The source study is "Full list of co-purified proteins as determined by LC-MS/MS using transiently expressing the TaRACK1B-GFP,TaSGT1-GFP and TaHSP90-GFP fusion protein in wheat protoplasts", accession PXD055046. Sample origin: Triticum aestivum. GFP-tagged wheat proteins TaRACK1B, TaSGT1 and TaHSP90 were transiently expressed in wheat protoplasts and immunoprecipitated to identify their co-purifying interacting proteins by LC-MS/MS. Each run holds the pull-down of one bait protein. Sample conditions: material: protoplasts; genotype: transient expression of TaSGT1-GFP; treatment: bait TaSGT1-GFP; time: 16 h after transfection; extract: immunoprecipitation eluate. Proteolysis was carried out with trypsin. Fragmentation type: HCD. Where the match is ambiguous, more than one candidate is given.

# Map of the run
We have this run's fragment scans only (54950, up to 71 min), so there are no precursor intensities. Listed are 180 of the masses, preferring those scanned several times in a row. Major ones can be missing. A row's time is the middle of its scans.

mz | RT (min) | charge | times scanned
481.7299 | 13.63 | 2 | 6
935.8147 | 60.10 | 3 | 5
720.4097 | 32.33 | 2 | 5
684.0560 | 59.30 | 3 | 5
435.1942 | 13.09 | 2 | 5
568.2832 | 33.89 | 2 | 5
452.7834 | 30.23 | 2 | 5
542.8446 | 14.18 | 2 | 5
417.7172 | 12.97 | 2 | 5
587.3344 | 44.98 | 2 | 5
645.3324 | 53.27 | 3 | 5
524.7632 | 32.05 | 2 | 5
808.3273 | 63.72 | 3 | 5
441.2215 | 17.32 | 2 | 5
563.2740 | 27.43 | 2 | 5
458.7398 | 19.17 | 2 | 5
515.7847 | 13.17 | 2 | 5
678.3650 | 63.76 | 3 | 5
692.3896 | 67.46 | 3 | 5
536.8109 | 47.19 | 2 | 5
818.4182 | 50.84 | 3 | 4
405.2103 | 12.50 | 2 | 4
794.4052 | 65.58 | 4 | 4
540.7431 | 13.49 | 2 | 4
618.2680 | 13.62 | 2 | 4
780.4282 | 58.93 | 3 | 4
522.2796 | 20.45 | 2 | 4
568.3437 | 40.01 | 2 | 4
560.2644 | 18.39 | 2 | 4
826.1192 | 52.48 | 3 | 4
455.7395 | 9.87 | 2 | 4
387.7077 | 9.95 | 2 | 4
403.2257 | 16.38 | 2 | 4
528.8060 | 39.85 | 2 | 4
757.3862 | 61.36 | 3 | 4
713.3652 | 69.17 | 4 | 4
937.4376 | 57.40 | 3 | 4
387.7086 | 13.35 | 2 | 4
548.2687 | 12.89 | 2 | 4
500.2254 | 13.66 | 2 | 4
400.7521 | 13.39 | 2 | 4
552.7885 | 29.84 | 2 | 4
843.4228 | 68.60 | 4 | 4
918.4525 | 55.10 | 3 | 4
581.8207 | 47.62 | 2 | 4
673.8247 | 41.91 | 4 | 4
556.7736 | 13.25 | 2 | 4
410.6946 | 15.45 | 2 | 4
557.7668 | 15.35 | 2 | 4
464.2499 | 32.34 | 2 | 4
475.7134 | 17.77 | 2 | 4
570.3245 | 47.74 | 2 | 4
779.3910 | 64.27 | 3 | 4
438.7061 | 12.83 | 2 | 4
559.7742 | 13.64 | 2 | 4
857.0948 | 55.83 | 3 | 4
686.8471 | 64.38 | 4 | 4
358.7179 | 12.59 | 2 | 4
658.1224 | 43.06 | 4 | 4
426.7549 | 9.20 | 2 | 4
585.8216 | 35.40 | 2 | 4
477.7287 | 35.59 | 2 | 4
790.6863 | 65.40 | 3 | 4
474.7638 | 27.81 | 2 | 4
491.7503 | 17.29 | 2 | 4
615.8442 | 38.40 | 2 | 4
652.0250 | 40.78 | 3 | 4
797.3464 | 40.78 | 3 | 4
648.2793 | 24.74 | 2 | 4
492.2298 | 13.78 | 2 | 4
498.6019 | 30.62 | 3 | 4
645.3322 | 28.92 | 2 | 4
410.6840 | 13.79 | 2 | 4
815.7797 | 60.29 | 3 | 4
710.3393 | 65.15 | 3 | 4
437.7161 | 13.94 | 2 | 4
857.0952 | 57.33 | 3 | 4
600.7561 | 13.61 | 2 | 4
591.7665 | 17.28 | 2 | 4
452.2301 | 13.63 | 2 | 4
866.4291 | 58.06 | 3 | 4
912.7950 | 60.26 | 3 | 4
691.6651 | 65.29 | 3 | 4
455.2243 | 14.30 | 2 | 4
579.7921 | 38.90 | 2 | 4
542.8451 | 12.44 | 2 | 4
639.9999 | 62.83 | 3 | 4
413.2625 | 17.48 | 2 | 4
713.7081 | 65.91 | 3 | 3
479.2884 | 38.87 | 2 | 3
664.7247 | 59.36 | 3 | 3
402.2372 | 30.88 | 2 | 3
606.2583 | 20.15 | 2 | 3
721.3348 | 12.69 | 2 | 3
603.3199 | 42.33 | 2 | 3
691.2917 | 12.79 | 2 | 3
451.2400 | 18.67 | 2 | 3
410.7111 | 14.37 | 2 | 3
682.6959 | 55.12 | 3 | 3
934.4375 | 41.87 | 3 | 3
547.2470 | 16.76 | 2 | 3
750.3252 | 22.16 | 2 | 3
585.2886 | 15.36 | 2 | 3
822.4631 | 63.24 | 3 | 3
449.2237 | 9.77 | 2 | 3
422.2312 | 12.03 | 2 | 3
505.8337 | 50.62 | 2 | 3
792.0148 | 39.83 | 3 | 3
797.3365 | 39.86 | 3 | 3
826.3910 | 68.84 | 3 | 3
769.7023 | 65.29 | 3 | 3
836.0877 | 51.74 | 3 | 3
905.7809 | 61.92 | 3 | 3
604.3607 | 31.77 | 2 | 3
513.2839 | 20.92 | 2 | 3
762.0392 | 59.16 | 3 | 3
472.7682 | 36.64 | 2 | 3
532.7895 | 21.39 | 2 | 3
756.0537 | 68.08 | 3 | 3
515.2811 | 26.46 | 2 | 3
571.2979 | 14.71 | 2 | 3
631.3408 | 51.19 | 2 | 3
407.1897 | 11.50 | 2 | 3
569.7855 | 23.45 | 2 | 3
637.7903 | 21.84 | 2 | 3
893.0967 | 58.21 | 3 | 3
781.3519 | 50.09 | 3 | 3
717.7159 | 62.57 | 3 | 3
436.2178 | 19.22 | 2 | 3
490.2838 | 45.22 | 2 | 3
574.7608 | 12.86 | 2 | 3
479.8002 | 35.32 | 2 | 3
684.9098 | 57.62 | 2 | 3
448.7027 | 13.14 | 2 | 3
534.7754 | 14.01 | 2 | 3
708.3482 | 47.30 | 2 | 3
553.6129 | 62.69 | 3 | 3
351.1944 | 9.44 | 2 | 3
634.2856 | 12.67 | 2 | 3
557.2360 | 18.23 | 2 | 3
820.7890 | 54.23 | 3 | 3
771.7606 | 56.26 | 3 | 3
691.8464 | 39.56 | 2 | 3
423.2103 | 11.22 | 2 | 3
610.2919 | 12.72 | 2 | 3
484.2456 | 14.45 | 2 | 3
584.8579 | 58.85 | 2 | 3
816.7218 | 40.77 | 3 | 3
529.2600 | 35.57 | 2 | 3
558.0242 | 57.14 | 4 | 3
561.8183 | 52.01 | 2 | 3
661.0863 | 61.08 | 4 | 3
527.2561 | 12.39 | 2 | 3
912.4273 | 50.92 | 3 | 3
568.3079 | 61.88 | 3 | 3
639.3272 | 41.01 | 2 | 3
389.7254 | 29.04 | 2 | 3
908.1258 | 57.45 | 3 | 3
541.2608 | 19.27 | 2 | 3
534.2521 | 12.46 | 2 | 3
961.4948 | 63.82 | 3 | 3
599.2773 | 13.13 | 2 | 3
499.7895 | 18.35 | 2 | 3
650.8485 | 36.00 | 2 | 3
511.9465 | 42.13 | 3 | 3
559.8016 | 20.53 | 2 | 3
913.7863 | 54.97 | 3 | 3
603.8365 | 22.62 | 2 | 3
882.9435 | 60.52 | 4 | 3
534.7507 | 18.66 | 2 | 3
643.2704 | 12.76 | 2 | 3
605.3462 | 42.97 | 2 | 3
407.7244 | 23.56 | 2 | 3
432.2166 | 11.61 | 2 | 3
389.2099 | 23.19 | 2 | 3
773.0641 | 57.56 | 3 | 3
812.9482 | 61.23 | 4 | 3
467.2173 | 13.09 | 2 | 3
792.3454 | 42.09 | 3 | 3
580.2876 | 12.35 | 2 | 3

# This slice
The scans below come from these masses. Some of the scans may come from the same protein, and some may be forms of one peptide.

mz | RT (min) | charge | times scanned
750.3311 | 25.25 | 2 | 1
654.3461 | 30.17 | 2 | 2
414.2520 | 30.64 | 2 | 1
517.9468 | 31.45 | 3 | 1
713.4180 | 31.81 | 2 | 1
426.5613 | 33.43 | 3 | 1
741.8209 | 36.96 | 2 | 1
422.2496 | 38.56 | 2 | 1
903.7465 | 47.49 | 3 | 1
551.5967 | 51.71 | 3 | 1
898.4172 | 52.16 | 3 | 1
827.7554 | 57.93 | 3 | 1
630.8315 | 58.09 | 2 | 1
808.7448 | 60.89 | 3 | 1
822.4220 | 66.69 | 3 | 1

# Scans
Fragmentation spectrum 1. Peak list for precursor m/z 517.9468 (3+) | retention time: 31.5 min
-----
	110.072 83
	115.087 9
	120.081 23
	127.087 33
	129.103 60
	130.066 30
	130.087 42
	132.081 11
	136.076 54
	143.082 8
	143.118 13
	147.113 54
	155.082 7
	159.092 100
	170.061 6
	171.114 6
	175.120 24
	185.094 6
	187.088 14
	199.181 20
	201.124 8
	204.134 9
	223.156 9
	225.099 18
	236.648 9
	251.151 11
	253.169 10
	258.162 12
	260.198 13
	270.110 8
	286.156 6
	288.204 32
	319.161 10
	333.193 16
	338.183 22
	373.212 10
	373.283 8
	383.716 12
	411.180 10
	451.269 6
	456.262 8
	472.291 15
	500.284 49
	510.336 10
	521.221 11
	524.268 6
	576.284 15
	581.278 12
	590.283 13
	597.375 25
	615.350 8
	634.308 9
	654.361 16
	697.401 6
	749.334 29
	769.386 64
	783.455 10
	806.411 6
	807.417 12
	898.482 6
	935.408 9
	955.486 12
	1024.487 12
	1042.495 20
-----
Identified fragments:
ion	m/z
y1 +K	147.113
y2 +I	260.198
y3 +I	373.283
y4 +H	510.336
y5 +S	597.375
y6 +W	783.455
y7 +D	898.482
b4	500.284
b6 +PG	654.361
b7 +D	769.386
b9 +WS	1042.495
b10++ +H	590.283
y1-H2O	129.103
y1-NH3	130.087
y6-NH3++	383.716
b2-NH3	253.169
b2-NH3++	127.087
b9-H2O	1024.487
b10-H2O++	581.278
a4	472.291
internal PG	155.082
internal HI-CO	223.156
internal SH	225.099
internal HI	251.151
internal PGD	270.110
internal SHI	338.183
internal WSH	411.180
internal SHII	451.269
imm H	110.072
imm W	159.092
Candidate: IRETPGDWSHIIK (secure)
Further peaks fit a co-eluting peptide: VWDISDDGK/2 at m/z 517.74, with y2 204.134, b2 286.156, y3 319.161, y5 521.221, y6 634.308, y7 749.334, y8 935.408

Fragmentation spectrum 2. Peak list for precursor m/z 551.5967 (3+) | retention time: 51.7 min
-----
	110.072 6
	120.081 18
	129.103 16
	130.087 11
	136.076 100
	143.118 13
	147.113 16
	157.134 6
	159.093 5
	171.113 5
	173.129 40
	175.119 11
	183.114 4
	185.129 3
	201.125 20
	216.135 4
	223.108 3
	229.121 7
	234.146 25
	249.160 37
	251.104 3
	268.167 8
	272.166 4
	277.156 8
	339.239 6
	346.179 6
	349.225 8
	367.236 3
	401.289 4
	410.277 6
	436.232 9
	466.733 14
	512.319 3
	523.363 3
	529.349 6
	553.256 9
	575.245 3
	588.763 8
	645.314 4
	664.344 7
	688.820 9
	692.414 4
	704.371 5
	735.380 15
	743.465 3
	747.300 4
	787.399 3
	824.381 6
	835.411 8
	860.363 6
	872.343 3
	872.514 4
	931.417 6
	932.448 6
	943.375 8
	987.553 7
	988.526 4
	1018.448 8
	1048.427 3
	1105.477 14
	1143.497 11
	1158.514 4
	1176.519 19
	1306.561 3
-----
Identified fragments:
ion	m/z
y1 +K	147.113
y2 +S	234.146
y7	747.300
y9 +AL	931.417
y10 +S	1018.448
y11 +S	1105.477
y12 +A	1176.519
y12++	588.763
y14++ +SI	688.820
b2 +LY	277.156
y1-H2O	129.103
y1-NH3	130.087
y2-H2O	216.135
y12-H2O	1158.514
b3-H2O	346.179
b7-H2O	704.371
a2	249.160
internal LG-CO	143.118
internal IA-CO	157.134
internal LG	171.113
internal SI-CO	173.129
internal SI-H2O	183.114
internal IA	185.129
internal SI	201.125
internal YS-CO	223.108
internal YS	251.104
imm F	120.081
imm Y	136.076
Candidate: LYSIASSALGDFGDSK, carrying a sodium ion in place of a proton (+21.982 Da) at an undetermined site (probable)

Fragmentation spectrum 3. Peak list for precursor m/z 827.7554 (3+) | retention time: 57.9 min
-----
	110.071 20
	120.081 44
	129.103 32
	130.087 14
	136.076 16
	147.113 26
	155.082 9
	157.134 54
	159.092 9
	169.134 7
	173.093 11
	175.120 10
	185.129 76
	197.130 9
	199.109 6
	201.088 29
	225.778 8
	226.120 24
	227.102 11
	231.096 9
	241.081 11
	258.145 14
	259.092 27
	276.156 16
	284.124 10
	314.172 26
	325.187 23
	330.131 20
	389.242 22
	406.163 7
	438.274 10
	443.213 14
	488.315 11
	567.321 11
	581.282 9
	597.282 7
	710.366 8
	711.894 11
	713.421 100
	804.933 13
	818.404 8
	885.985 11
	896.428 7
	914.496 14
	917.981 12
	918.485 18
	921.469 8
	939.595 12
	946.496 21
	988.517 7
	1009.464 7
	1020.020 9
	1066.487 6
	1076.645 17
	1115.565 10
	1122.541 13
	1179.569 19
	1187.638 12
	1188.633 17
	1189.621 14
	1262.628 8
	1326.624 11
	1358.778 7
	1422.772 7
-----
Identified fragments:
ion	m/z
y1 +K	147.113
y2 +E	276.156
y3 +L	389.242
y4 +V	488.315
y6 +PQ	713.421
y8 +II	939.595
y9 +H	1076.645
y12 +AM[+15.9949]Q	1422.772
y12++	711.894
y13++ +W	804.933
y15++ +PE	917.981
y16++ +G	946.496
y17++ +F	1020.020
b2 +LA	185.129
b3 +E	314.172
b4 +E	443.213
y1-H2O	129.103
y1-NH3	130.087
y2-H2O	258.145
y12-CH4SO	1358.778
y15-CH4SO++	885.985
y16-CH4SO++	914.496
a2	157.134
internal GP	155.082
internal AE-CO	173.093
internal PE-CO	199.109
internal AE	201.088
internal PQ	226.120
internal PE	227.102
internal EE-H2O	241.081
internal EE	259.092
internal GPE	284.124
internal PQV	325.187
internal AEE	330.131
internal EEF	406.163
internal IPQV	438.274
imm H	110.071
imm F	120.081
imm W	159.092
y15++ isotope	918.485
Candidate: LAEEFGPEWAM[+15.9949]QHIIPQVLEK (secure)

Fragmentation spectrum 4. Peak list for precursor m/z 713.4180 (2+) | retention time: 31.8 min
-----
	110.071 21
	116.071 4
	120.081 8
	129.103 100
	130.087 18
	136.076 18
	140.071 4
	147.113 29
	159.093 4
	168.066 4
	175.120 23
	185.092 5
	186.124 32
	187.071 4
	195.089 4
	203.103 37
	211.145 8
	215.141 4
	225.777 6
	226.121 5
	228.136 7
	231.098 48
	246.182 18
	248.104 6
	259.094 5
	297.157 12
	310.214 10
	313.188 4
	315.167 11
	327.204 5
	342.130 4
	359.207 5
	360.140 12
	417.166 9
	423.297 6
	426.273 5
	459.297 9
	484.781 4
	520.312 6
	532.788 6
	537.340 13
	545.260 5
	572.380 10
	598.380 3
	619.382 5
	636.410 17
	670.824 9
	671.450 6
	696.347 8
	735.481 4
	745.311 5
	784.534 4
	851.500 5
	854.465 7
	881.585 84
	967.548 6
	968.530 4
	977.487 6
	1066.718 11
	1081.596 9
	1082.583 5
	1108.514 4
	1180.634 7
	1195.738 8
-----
Identified fragments:
ion	m/z
y1 +K	147.113
y2 +V	246.182
y4 +NV	459.297
y5 +L	572.380
y6 +V	671.450
y7 +L	784.534
y8 +P	881.585
y10 +GK	1066.718
y11 +E	1195.738
y11++	598.380
b2 +TE	231.098
b3 +E	360.140
b4 +G	417.166
b5 +K	545.260
b8 +PLV	854.465
b9 +L	967.548
b10 +N	1081.596
y1-H2O	129.103
y1-NH3	130.087
b3-H2O	342.130
b10-NH3++	532.788
a2	203.103
internal GK	186.124
internal EG	187.071
internal PL	211.145
internal LN	228.136
internal EE	259.094
internal EGK-H2O	297.157
internal PLV	310.214
internal NVV	313.188
internal EGK	315.167
internal VLN	327.204
internal PLVL	423.297
internal VLNV	426.273
internal PLVLN	537.340
internal PLVLNV	636.410
Candidate: TEEGKPLVLNVVK (secure)

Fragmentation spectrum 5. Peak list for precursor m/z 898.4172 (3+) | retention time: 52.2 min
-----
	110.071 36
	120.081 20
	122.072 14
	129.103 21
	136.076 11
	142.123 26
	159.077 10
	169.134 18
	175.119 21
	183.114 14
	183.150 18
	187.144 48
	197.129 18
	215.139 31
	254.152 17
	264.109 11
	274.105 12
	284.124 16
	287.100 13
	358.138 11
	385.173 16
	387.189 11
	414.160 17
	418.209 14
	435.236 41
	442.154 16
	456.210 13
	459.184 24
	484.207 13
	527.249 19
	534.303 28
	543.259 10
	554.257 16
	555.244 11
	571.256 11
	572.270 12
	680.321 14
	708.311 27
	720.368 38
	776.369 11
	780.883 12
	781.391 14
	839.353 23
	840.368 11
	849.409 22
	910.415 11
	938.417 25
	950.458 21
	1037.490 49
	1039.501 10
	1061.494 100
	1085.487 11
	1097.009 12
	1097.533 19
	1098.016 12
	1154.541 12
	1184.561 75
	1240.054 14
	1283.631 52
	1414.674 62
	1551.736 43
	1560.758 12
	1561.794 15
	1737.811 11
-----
Identified fragments:
ion	m/z
y1 +R	175.119
y3 +PY	435.236
y4 +V	534.303
y6 +GE	720.368
y7 +E	849.409
y8 +T	950.458
y9 +S	1037.490
y10 +F	1184.561
y11 +V	1283.631
y12 +M	1414.674
y13 +H	1551.736
y13++	776.369
y14 +W	1737.811
y18++	1061.494
y19++ +A	1097.009
y22++ +GDN	1240.054
b2 +LT	215.139
b4 +GD	387.189
b6 +NA	572.270
y3-NH3	418.209
b2-H2O	197.129
b3-H2O	254.152
b5-NH3	484.207
b6-H2O	554.257
b6-NH3	555.244
b10-H2O	938.417
a2	187.144
internal TG	159.077
internal TGD	274.105
internal PGE	284.124
internal GDN	287.100
internal GDNA	358.138
internal PGET	385.173
internal PGETW	571.256
internal PGETWH	708.311
imm H	110.071
imm F	120.081
imm Y	136.076
Candidate: LTGDNAPGETWHMVFSTEGEVPYR (secure)

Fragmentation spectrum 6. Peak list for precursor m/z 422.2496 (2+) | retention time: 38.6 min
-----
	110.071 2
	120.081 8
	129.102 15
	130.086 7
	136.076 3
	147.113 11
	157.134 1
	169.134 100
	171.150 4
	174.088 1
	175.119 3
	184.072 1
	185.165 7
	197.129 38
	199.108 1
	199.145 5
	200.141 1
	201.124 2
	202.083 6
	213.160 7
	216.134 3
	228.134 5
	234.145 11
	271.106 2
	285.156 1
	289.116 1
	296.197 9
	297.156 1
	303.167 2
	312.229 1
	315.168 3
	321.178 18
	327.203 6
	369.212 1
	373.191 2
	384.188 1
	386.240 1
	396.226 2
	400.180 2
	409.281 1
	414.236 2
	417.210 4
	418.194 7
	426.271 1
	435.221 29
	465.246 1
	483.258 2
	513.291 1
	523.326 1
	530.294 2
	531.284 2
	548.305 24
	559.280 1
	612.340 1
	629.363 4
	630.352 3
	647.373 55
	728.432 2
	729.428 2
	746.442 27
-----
Identified fragments:
ion	m/z
y1 +K	147.113
y2 +S	234.145
y3 +S	321.178
y4 +N	435.221
y5 +I	548.305
y6 +V	647.373
y7 +V	746.442
b2 +PV	197.129
b3 +V	296.197
b4 +I	409.281
b5 +N	523.326
y1-H2O	129.102
y1-NH3	130.086
y2-H2O	216.134
y3-H2O	303.167
y4-H2O	417.210
y4-NH3	418.194
y5-H2O	530.294
y5-NH3	531.284
y6-H2O	629.363
y6-NH3	630.352
y7-H2O	728.432
a2	169.134
internal VV-CO	171.150
internal NS-CO	174.088
internal NS-H2O	184.072
internal VI-CO	185.165
internal VV	199.145
internal IN-CO	200.141
internal NS	202.083
internal VI	213.160
internal IN	228.134
internal NSS-H2O	271.106
internal NSS	289.116
internal INS-H2O	297.156
internal VVI	312.229
internal INS	315.168
internal VIN	327.203
internal VINS	414.236
internal VVIN	426.271
Candidate: PVVINSSK (secure)

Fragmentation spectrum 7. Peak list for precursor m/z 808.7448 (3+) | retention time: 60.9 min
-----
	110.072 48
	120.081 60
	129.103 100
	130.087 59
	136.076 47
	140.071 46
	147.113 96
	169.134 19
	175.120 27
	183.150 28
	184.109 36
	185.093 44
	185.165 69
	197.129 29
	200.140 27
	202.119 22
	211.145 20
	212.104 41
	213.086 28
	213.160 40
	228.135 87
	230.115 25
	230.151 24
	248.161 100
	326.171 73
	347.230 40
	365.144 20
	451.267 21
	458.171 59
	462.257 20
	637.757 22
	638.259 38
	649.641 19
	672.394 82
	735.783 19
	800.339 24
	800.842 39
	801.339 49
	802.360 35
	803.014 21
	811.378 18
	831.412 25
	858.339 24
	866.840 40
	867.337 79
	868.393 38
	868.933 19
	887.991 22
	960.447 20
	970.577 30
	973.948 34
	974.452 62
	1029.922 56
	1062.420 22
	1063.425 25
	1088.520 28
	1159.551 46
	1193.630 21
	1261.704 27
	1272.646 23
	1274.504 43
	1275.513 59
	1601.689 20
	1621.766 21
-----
Identified fragments:
ion	m/z
y1 +R	175.120
y3 +LY	451.267
y6 +HQD	831.412
y7 +E	960.447
y8 +Q	1088.520
y9 +A	1159.551
y10 +L	1272.646
y13 +ADY	1621.766
y13++	811.378
b2 +VL	213.160
a2	185.165
imm H	110.072
imm Y	136.076
Candidate: VLSYNILADYLAQEHQDLYR (probable)

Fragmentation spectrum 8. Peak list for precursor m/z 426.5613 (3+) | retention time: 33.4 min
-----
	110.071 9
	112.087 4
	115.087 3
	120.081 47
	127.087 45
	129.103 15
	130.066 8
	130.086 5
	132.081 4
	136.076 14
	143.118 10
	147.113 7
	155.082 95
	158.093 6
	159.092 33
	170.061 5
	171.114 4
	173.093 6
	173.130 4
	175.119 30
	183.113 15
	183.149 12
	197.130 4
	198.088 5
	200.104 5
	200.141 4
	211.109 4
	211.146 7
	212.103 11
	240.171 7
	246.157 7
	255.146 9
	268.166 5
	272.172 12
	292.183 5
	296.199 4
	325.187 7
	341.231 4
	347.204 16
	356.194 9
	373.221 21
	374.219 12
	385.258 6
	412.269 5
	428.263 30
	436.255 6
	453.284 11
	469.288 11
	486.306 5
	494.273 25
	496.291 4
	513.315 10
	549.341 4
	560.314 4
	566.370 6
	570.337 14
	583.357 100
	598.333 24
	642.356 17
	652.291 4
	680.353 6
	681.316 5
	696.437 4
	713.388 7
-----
Identified fragments:
ion	m/z
y1 +R	175.119
y2 +A	246.157
y3 +T	347.204
y4 +F	494.273
y5 +W	680.353
b3 +RLA	341.231
b4 +A	412.269
b5 +G	469.288
b6 +E	598.333
y1-NH3	158.093
b2-NH3++	127.087
a6	570.337
internal AAG	200.104
imm R-NH3	112.087
imm F	120.081
imm W	159.092
Candidate: RLAAGEWFTAR (secure)

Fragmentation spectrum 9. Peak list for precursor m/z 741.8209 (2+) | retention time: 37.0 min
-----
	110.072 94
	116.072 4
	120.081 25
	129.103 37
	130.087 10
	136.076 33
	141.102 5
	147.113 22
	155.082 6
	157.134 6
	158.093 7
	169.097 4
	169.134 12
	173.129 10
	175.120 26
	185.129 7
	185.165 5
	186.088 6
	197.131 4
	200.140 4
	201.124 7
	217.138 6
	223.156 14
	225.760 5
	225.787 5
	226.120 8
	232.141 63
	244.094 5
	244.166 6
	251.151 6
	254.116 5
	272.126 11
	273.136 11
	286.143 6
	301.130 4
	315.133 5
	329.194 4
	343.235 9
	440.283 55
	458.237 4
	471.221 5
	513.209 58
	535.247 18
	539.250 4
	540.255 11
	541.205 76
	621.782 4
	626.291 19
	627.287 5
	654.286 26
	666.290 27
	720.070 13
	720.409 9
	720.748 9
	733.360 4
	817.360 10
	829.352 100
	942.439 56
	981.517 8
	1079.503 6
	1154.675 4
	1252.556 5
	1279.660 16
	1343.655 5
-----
Identified fragments:
ion	m/z
y1 +R	175.120
y2 +G	232.141
y5 +TSD	535.247
y6 +M	666.290
y7 +Y	829.352
y8 +I	942.439
y9 +H	1079.503
y9++	540.255
y10++ +Y	621.782
b4	541.205
b5 +I	654.286
b6 +Y	817.360
y1-NH3	158.093
a4	513.209
a5	626.291
internal HI-CO	223.156
internal HI	251.151
internal YH-CO	273.136
internal YH	301.130
imm H	110.072
imm Y	136.076
Candidate: [-17.0265]-QEYHIYMTSDGR (secure)

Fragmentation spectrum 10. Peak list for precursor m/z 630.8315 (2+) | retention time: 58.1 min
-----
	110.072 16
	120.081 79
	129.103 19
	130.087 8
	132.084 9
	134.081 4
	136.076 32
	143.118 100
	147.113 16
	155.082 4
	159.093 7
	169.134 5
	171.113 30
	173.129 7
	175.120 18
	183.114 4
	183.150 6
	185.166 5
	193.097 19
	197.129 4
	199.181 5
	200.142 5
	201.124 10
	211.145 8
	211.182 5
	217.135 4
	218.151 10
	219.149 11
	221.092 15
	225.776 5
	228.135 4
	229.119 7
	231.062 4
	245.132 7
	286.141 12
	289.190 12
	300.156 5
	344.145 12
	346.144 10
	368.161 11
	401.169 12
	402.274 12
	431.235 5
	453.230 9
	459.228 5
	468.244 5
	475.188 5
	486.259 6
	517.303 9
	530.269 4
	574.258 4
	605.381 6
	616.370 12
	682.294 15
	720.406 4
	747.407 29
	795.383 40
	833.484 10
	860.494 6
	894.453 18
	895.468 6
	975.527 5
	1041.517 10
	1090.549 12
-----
Identified fragments:
ion	m/z
y1 +K	147.113
y2 +A	218.151
y3 +A	289.190
y4 +L	402.274
y5 +D	517.303
y6 +V	616.370
y7 +M	747.407
y8 +I	860.494
y9 +D	975.527
y10 +D	1090.549
b2 +GI	171.113
b3 +D	286.141
b4 +D	401.169
y1-H2O	129.103
y1-NH3	130.087
y2-H2O	200.142
y2-NH3	201.124
a2	143.118
internal DLA	300.156
internal IDD	344.145
internal MVD	346.144
internal DIMV	459.228
internal DDIM	475.188
Candidate: GIDDIMVDLAAK (secure)
Further peaks fit a co-eluting peptide: GYFVLNDMFR/2 at m/z 631.31, with y1 175.120, b2 221.092, b3 368.161, y3 453.230, y6 795.383, y7 894.453, y8 1041.517

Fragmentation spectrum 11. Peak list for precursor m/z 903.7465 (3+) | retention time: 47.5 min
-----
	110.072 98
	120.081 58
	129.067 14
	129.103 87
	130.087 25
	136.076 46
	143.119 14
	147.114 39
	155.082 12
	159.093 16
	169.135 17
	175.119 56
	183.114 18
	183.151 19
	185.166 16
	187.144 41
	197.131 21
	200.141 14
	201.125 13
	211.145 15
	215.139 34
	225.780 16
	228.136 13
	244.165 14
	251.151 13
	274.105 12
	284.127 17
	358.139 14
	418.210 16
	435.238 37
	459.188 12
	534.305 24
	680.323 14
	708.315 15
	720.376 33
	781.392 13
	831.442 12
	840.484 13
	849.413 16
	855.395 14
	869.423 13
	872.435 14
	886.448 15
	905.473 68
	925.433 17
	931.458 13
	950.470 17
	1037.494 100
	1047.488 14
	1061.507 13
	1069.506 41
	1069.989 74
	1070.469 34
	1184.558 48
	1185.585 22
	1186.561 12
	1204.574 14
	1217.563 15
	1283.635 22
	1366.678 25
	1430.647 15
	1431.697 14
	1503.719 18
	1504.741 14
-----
Relative to scan 5, this peptide measures about 15.99 Da heavier. The peaks in common include that scan's y3, y4, y6, y7, y8, y9, y10 and y11. Shifted by that mass, divided by the ion's charge: scan 5's y12 to 1430.647, y18++ to 1069.506.
Identified fragments:
ion	m/z
y1 +R	175.119
y3 +PY	435.238
y4 +V	534.305
y6 +GE	720.376
y7 +E	849.413
y8 +T	950.470
y9 +S	1037.494
y10 +F	1184.558
y11 +V	1283.635
y12 +M[+15.9949]	1430.647
y18++	1069.506
b2 +LT	215.139
b9	855.395
y3-NH3	418.210
y12-CH4SO	1366.678
b2-H2O	197.131
a2	187.144
a3	244.165
internal PG	155.082
internal TGD	274.105
internal PGE	284.127
internal GDNA	358.139
internal PGETWH	708.315
imm H	110.072
imm F	120.081
imm Y	136.076
imm W	159.093
Candidate: LTGDNAPGETWHM[+15.9949]VFSTEGEVPYR (secure)

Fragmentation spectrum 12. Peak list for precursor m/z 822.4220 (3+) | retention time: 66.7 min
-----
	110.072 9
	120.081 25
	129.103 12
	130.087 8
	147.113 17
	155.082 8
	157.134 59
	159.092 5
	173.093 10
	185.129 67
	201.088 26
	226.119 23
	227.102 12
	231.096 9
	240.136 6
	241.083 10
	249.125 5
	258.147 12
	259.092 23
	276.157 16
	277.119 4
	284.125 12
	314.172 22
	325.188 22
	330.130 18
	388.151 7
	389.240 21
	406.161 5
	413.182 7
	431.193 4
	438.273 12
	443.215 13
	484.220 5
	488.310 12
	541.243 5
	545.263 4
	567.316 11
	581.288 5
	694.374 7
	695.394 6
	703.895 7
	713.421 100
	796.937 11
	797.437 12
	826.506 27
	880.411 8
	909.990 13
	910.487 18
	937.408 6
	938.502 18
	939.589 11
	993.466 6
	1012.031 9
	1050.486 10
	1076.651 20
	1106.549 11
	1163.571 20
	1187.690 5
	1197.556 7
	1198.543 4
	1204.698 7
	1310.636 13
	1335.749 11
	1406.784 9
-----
Compared with scan 3, this peptide measures about 16.00 Da lighter. The peaks in common include that scan's b4, y1, y2, y3, y4, y6, y8 and y9. Shifted by that mass, divided by the ion's charge: that scan's y12 to 1406.784, y12++ to 703.895, y13++ to 796.937, y15++ to 909.990, y16++ to 938.502.
Identified fragments:
ion	m/z
y1 +K	147.113
y2 +E	276.157
y3 +L	389.240
y4 +V	488.310
y6 +PQ	713.421
y7 +I	826.506
y8 +I	939.589
y9 +H	1076.651
y10 +Q	1204.698
y11 +M	1335.749
y12 +A	1406.784
y12++	703.895
y13++ +W	796.937
y15++ +PE	909.990
y16++ +G	938.502
y17++ +F	1012.031
b2 +LA	185.129
b3 +E	314.172
b4 +E	443.215
y1-H2O	129.103
y1-NH3	130.087
y2-H2O	258.147
y10-NH3	1187.690
a2	157.134
internal GP	155.082
internal AE-CO	173.093
internal AE	201.088
internal PQ	226.119
internal PE	227.102
internal EE-H2O	241.083
internal EF-CO	249.125
internal EE	259.092
internal EF	277.119
internal GPE	284.125
internal PQV	325.188
internal AEE	330.130
internal EEF-H2O	388.151
internal EEF	406.161
internal PEW	413.182
internal EFGP	431.193
internal IPQV	438.273
internal PEWA	484.220
internal PQVLE	567.316
imm H	110.072
imm F	120.081
imm W	159.092
y13++ isotope	797.437
y15++ isotope	910.487
Candidate: LAEEFGPEWAMQHIIPQVLEK (secure)

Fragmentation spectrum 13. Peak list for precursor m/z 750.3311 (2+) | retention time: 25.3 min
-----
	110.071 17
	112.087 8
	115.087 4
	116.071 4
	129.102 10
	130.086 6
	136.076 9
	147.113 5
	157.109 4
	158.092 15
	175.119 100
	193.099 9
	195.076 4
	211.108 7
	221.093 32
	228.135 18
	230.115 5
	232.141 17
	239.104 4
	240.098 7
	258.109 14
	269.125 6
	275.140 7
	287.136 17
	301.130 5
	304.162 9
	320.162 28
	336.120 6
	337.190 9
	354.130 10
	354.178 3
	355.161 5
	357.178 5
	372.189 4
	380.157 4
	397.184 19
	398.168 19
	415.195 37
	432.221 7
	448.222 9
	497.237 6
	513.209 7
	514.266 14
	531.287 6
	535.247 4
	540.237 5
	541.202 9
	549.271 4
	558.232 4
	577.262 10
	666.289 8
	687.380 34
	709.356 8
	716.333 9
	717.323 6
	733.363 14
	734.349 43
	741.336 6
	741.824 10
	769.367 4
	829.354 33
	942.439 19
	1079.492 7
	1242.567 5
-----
Compared with scan 9, this peptide measures about 17.02 Da heavier. Recurring here: that scan's y1, y2, y5, y6, y7, y8 and y9. Moved by the same mass: that scan's b4 to 558.232.
Identified fragments:
ion	m/z
y1 +R	175.119
y2 +G	232.141
y5 +TSD	535.247
y6 +M	666.289
y7 +Y	829.354
y8 +I	942.439
y9 +H	1079.492
y10 +Y	1242.567
b2 +QE	258.109
b4 +YH	558.232
y1-H2O	157.109
y1-NH3	158.092
b2-H2O	240.098
b4-NH3	541.202
a2	230.115
prec-H2O++	741.336
prec-NH3++	741.824
imm H	110.071
imm R-NH3	112.087
imm Y	136.076
Candidate: QEYHIYMTSDGR (secure)

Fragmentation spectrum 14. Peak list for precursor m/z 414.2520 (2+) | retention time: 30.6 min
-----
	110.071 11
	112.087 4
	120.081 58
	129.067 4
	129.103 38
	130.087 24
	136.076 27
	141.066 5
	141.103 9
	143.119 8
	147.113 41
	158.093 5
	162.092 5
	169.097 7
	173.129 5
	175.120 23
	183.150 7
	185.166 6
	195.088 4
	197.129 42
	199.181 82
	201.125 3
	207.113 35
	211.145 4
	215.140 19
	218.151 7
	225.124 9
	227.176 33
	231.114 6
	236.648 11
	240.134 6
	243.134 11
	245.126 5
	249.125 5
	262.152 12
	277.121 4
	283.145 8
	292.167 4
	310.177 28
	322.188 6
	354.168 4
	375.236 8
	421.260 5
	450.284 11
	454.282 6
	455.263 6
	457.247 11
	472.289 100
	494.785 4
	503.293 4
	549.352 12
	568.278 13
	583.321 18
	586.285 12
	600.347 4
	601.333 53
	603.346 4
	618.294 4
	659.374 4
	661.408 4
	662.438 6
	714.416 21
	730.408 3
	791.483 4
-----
Identified fragments: -
Candidate: no confident match

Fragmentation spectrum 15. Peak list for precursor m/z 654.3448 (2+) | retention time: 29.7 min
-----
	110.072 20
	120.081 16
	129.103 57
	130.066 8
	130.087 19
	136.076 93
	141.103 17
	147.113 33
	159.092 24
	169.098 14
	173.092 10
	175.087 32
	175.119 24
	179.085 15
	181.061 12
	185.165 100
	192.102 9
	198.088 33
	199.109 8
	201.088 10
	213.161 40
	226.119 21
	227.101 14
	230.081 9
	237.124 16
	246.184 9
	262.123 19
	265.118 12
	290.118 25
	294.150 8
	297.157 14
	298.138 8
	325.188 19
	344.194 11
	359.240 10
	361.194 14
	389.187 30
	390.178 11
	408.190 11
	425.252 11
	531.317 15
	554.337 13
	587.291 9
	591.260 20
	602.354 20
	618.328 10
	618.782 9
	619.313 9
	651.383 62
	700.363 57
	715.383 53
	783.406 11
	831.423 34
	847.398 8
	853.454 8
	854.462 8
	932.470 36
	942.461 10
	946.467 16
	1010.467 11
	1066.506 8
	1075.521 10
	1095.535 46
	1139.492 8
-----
Identified fragments:
ion	m/z
y1 +K	147.113
y2 +V	246.184
y5 +GEV	531.317
y6 +A	602.354
y8 +ND	831.423
y9 +T	932.470
y10 +Y	1095.535
b2 +LV	213.161
y1-H2O	129.103
y1-NH3	130.087
a2	185.165
imm Y	136.076
Candidate: LVYTNDAGEVVK (secure)

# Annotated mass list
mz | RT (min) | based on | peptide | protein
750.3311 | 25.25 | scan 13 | QEYHIYMTSDGR | Aspartate aminotransferase (A0A9R1FM13)
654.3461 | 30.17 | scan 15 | LVYTNDAGEVVK | Ferredoxin--NADP reductase, chloroplastic (A0A9R1I3B8)
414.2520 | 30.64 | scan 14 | unassigned | -
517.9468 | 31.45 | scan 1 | IRETPGDWSHIIK | Aspartate aminotransferase (A0A9R1FM13)
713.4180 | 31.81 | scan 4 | TEEGKPLVLNVVK | Aspartate aminotransferase (A0A9R1FM13)
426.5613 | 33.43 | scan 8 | RLAAGEWFTAR | Phosphatase PP2A regulatory subunit A/Splicing factor 3B subunit 1-like HEAT repeat domain-containing protein (A0A9R1KLD3)
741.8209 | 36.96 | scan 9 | [-17.0265]-QEYHIYMTSDGR | Aspartate aminotransferase (A0A9R1FM13)
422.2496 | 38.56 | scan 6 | PVVINSSK | Phosphatase PP2A regulatory subunit A/Splicing factor 3B subunit 1-like HEAT repeat domain-containing protein (A0A9R1KLD3)
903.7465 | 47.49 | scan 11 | LTGDNAPGETWHM[+15.9949]VFSTEGEVPYR | Ferredoxin--NADP reductase, chloroplastic (A0A9R1I3B8)
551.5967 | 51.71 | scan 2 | LYSIASSALGDFGDSK plus a sodium ion in place of a proton (+21.982 Da), site not determined | Ferredoxin--NADP reductase, chloroplastic (A0A9R1I3B8)
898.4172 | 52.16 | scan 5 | LTGDNAPGETWHMVFSTEGEVPYR | Ferredoxin--NADP reductase, chloroplastic (A0A9R1I3B8)
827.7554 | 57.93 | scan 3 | LAEEFGPEWAM[+15.9949]QHIIPQVLEK | Phosphatase PP2A regulatory subunit A/Splicing factor 3B subunit 1-like HEAT repeat domain-containing protein (A0A9R1KLD3)
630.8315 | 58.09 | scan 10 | GIDDIMVDLAAK | Ferredoxin--NADP reductase, chloroplastic (A0A9R1I3B8)
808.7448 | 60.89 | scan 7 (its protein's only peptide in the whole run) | VLSYNILADYLAQEHQDLYR | Endonuclease/exonuclease/phosphatase domain-containing protein (A0A077S1R6) (rests on one peptide)
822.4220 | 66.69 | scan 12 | LAEEFGPEWAMQHIIPQVLEK | Phosphatase PP2A regulatory subunit A/Splicing factor 3B subunit 1-like HEAT repeat domain-containing protein (A0A9R1KLD3)

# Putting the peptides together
- Scans 1, 4, 9 and 13: 3 peptides of Aspartate aminotransferase (LOC100136994, A0A9R1FM13). These scans cover residues 90-102, 385-397 and 417-428 of its 454 residues.
- Scans 2, 5, 10, 11 and 15: 4 peptides of Ferredoxin--NADP reductase, chloroplastic (CFC21_081415, A0A9R1I3B8). These scans cover residues 97-120, 143-158, 167-178 and 329-340 of its 363 residues.
- Scans 3, 6, 8 and 12: 3 peptides of Phosphatase PP2A regulatory subunit A/Splicing factor 3B subunit 1-like HEAT repeat domain-containing protein (CFC21_065446, A0A9R1KLD3). These scans cover residues 132-142, 463-483 and 517-524 of its 587 residues.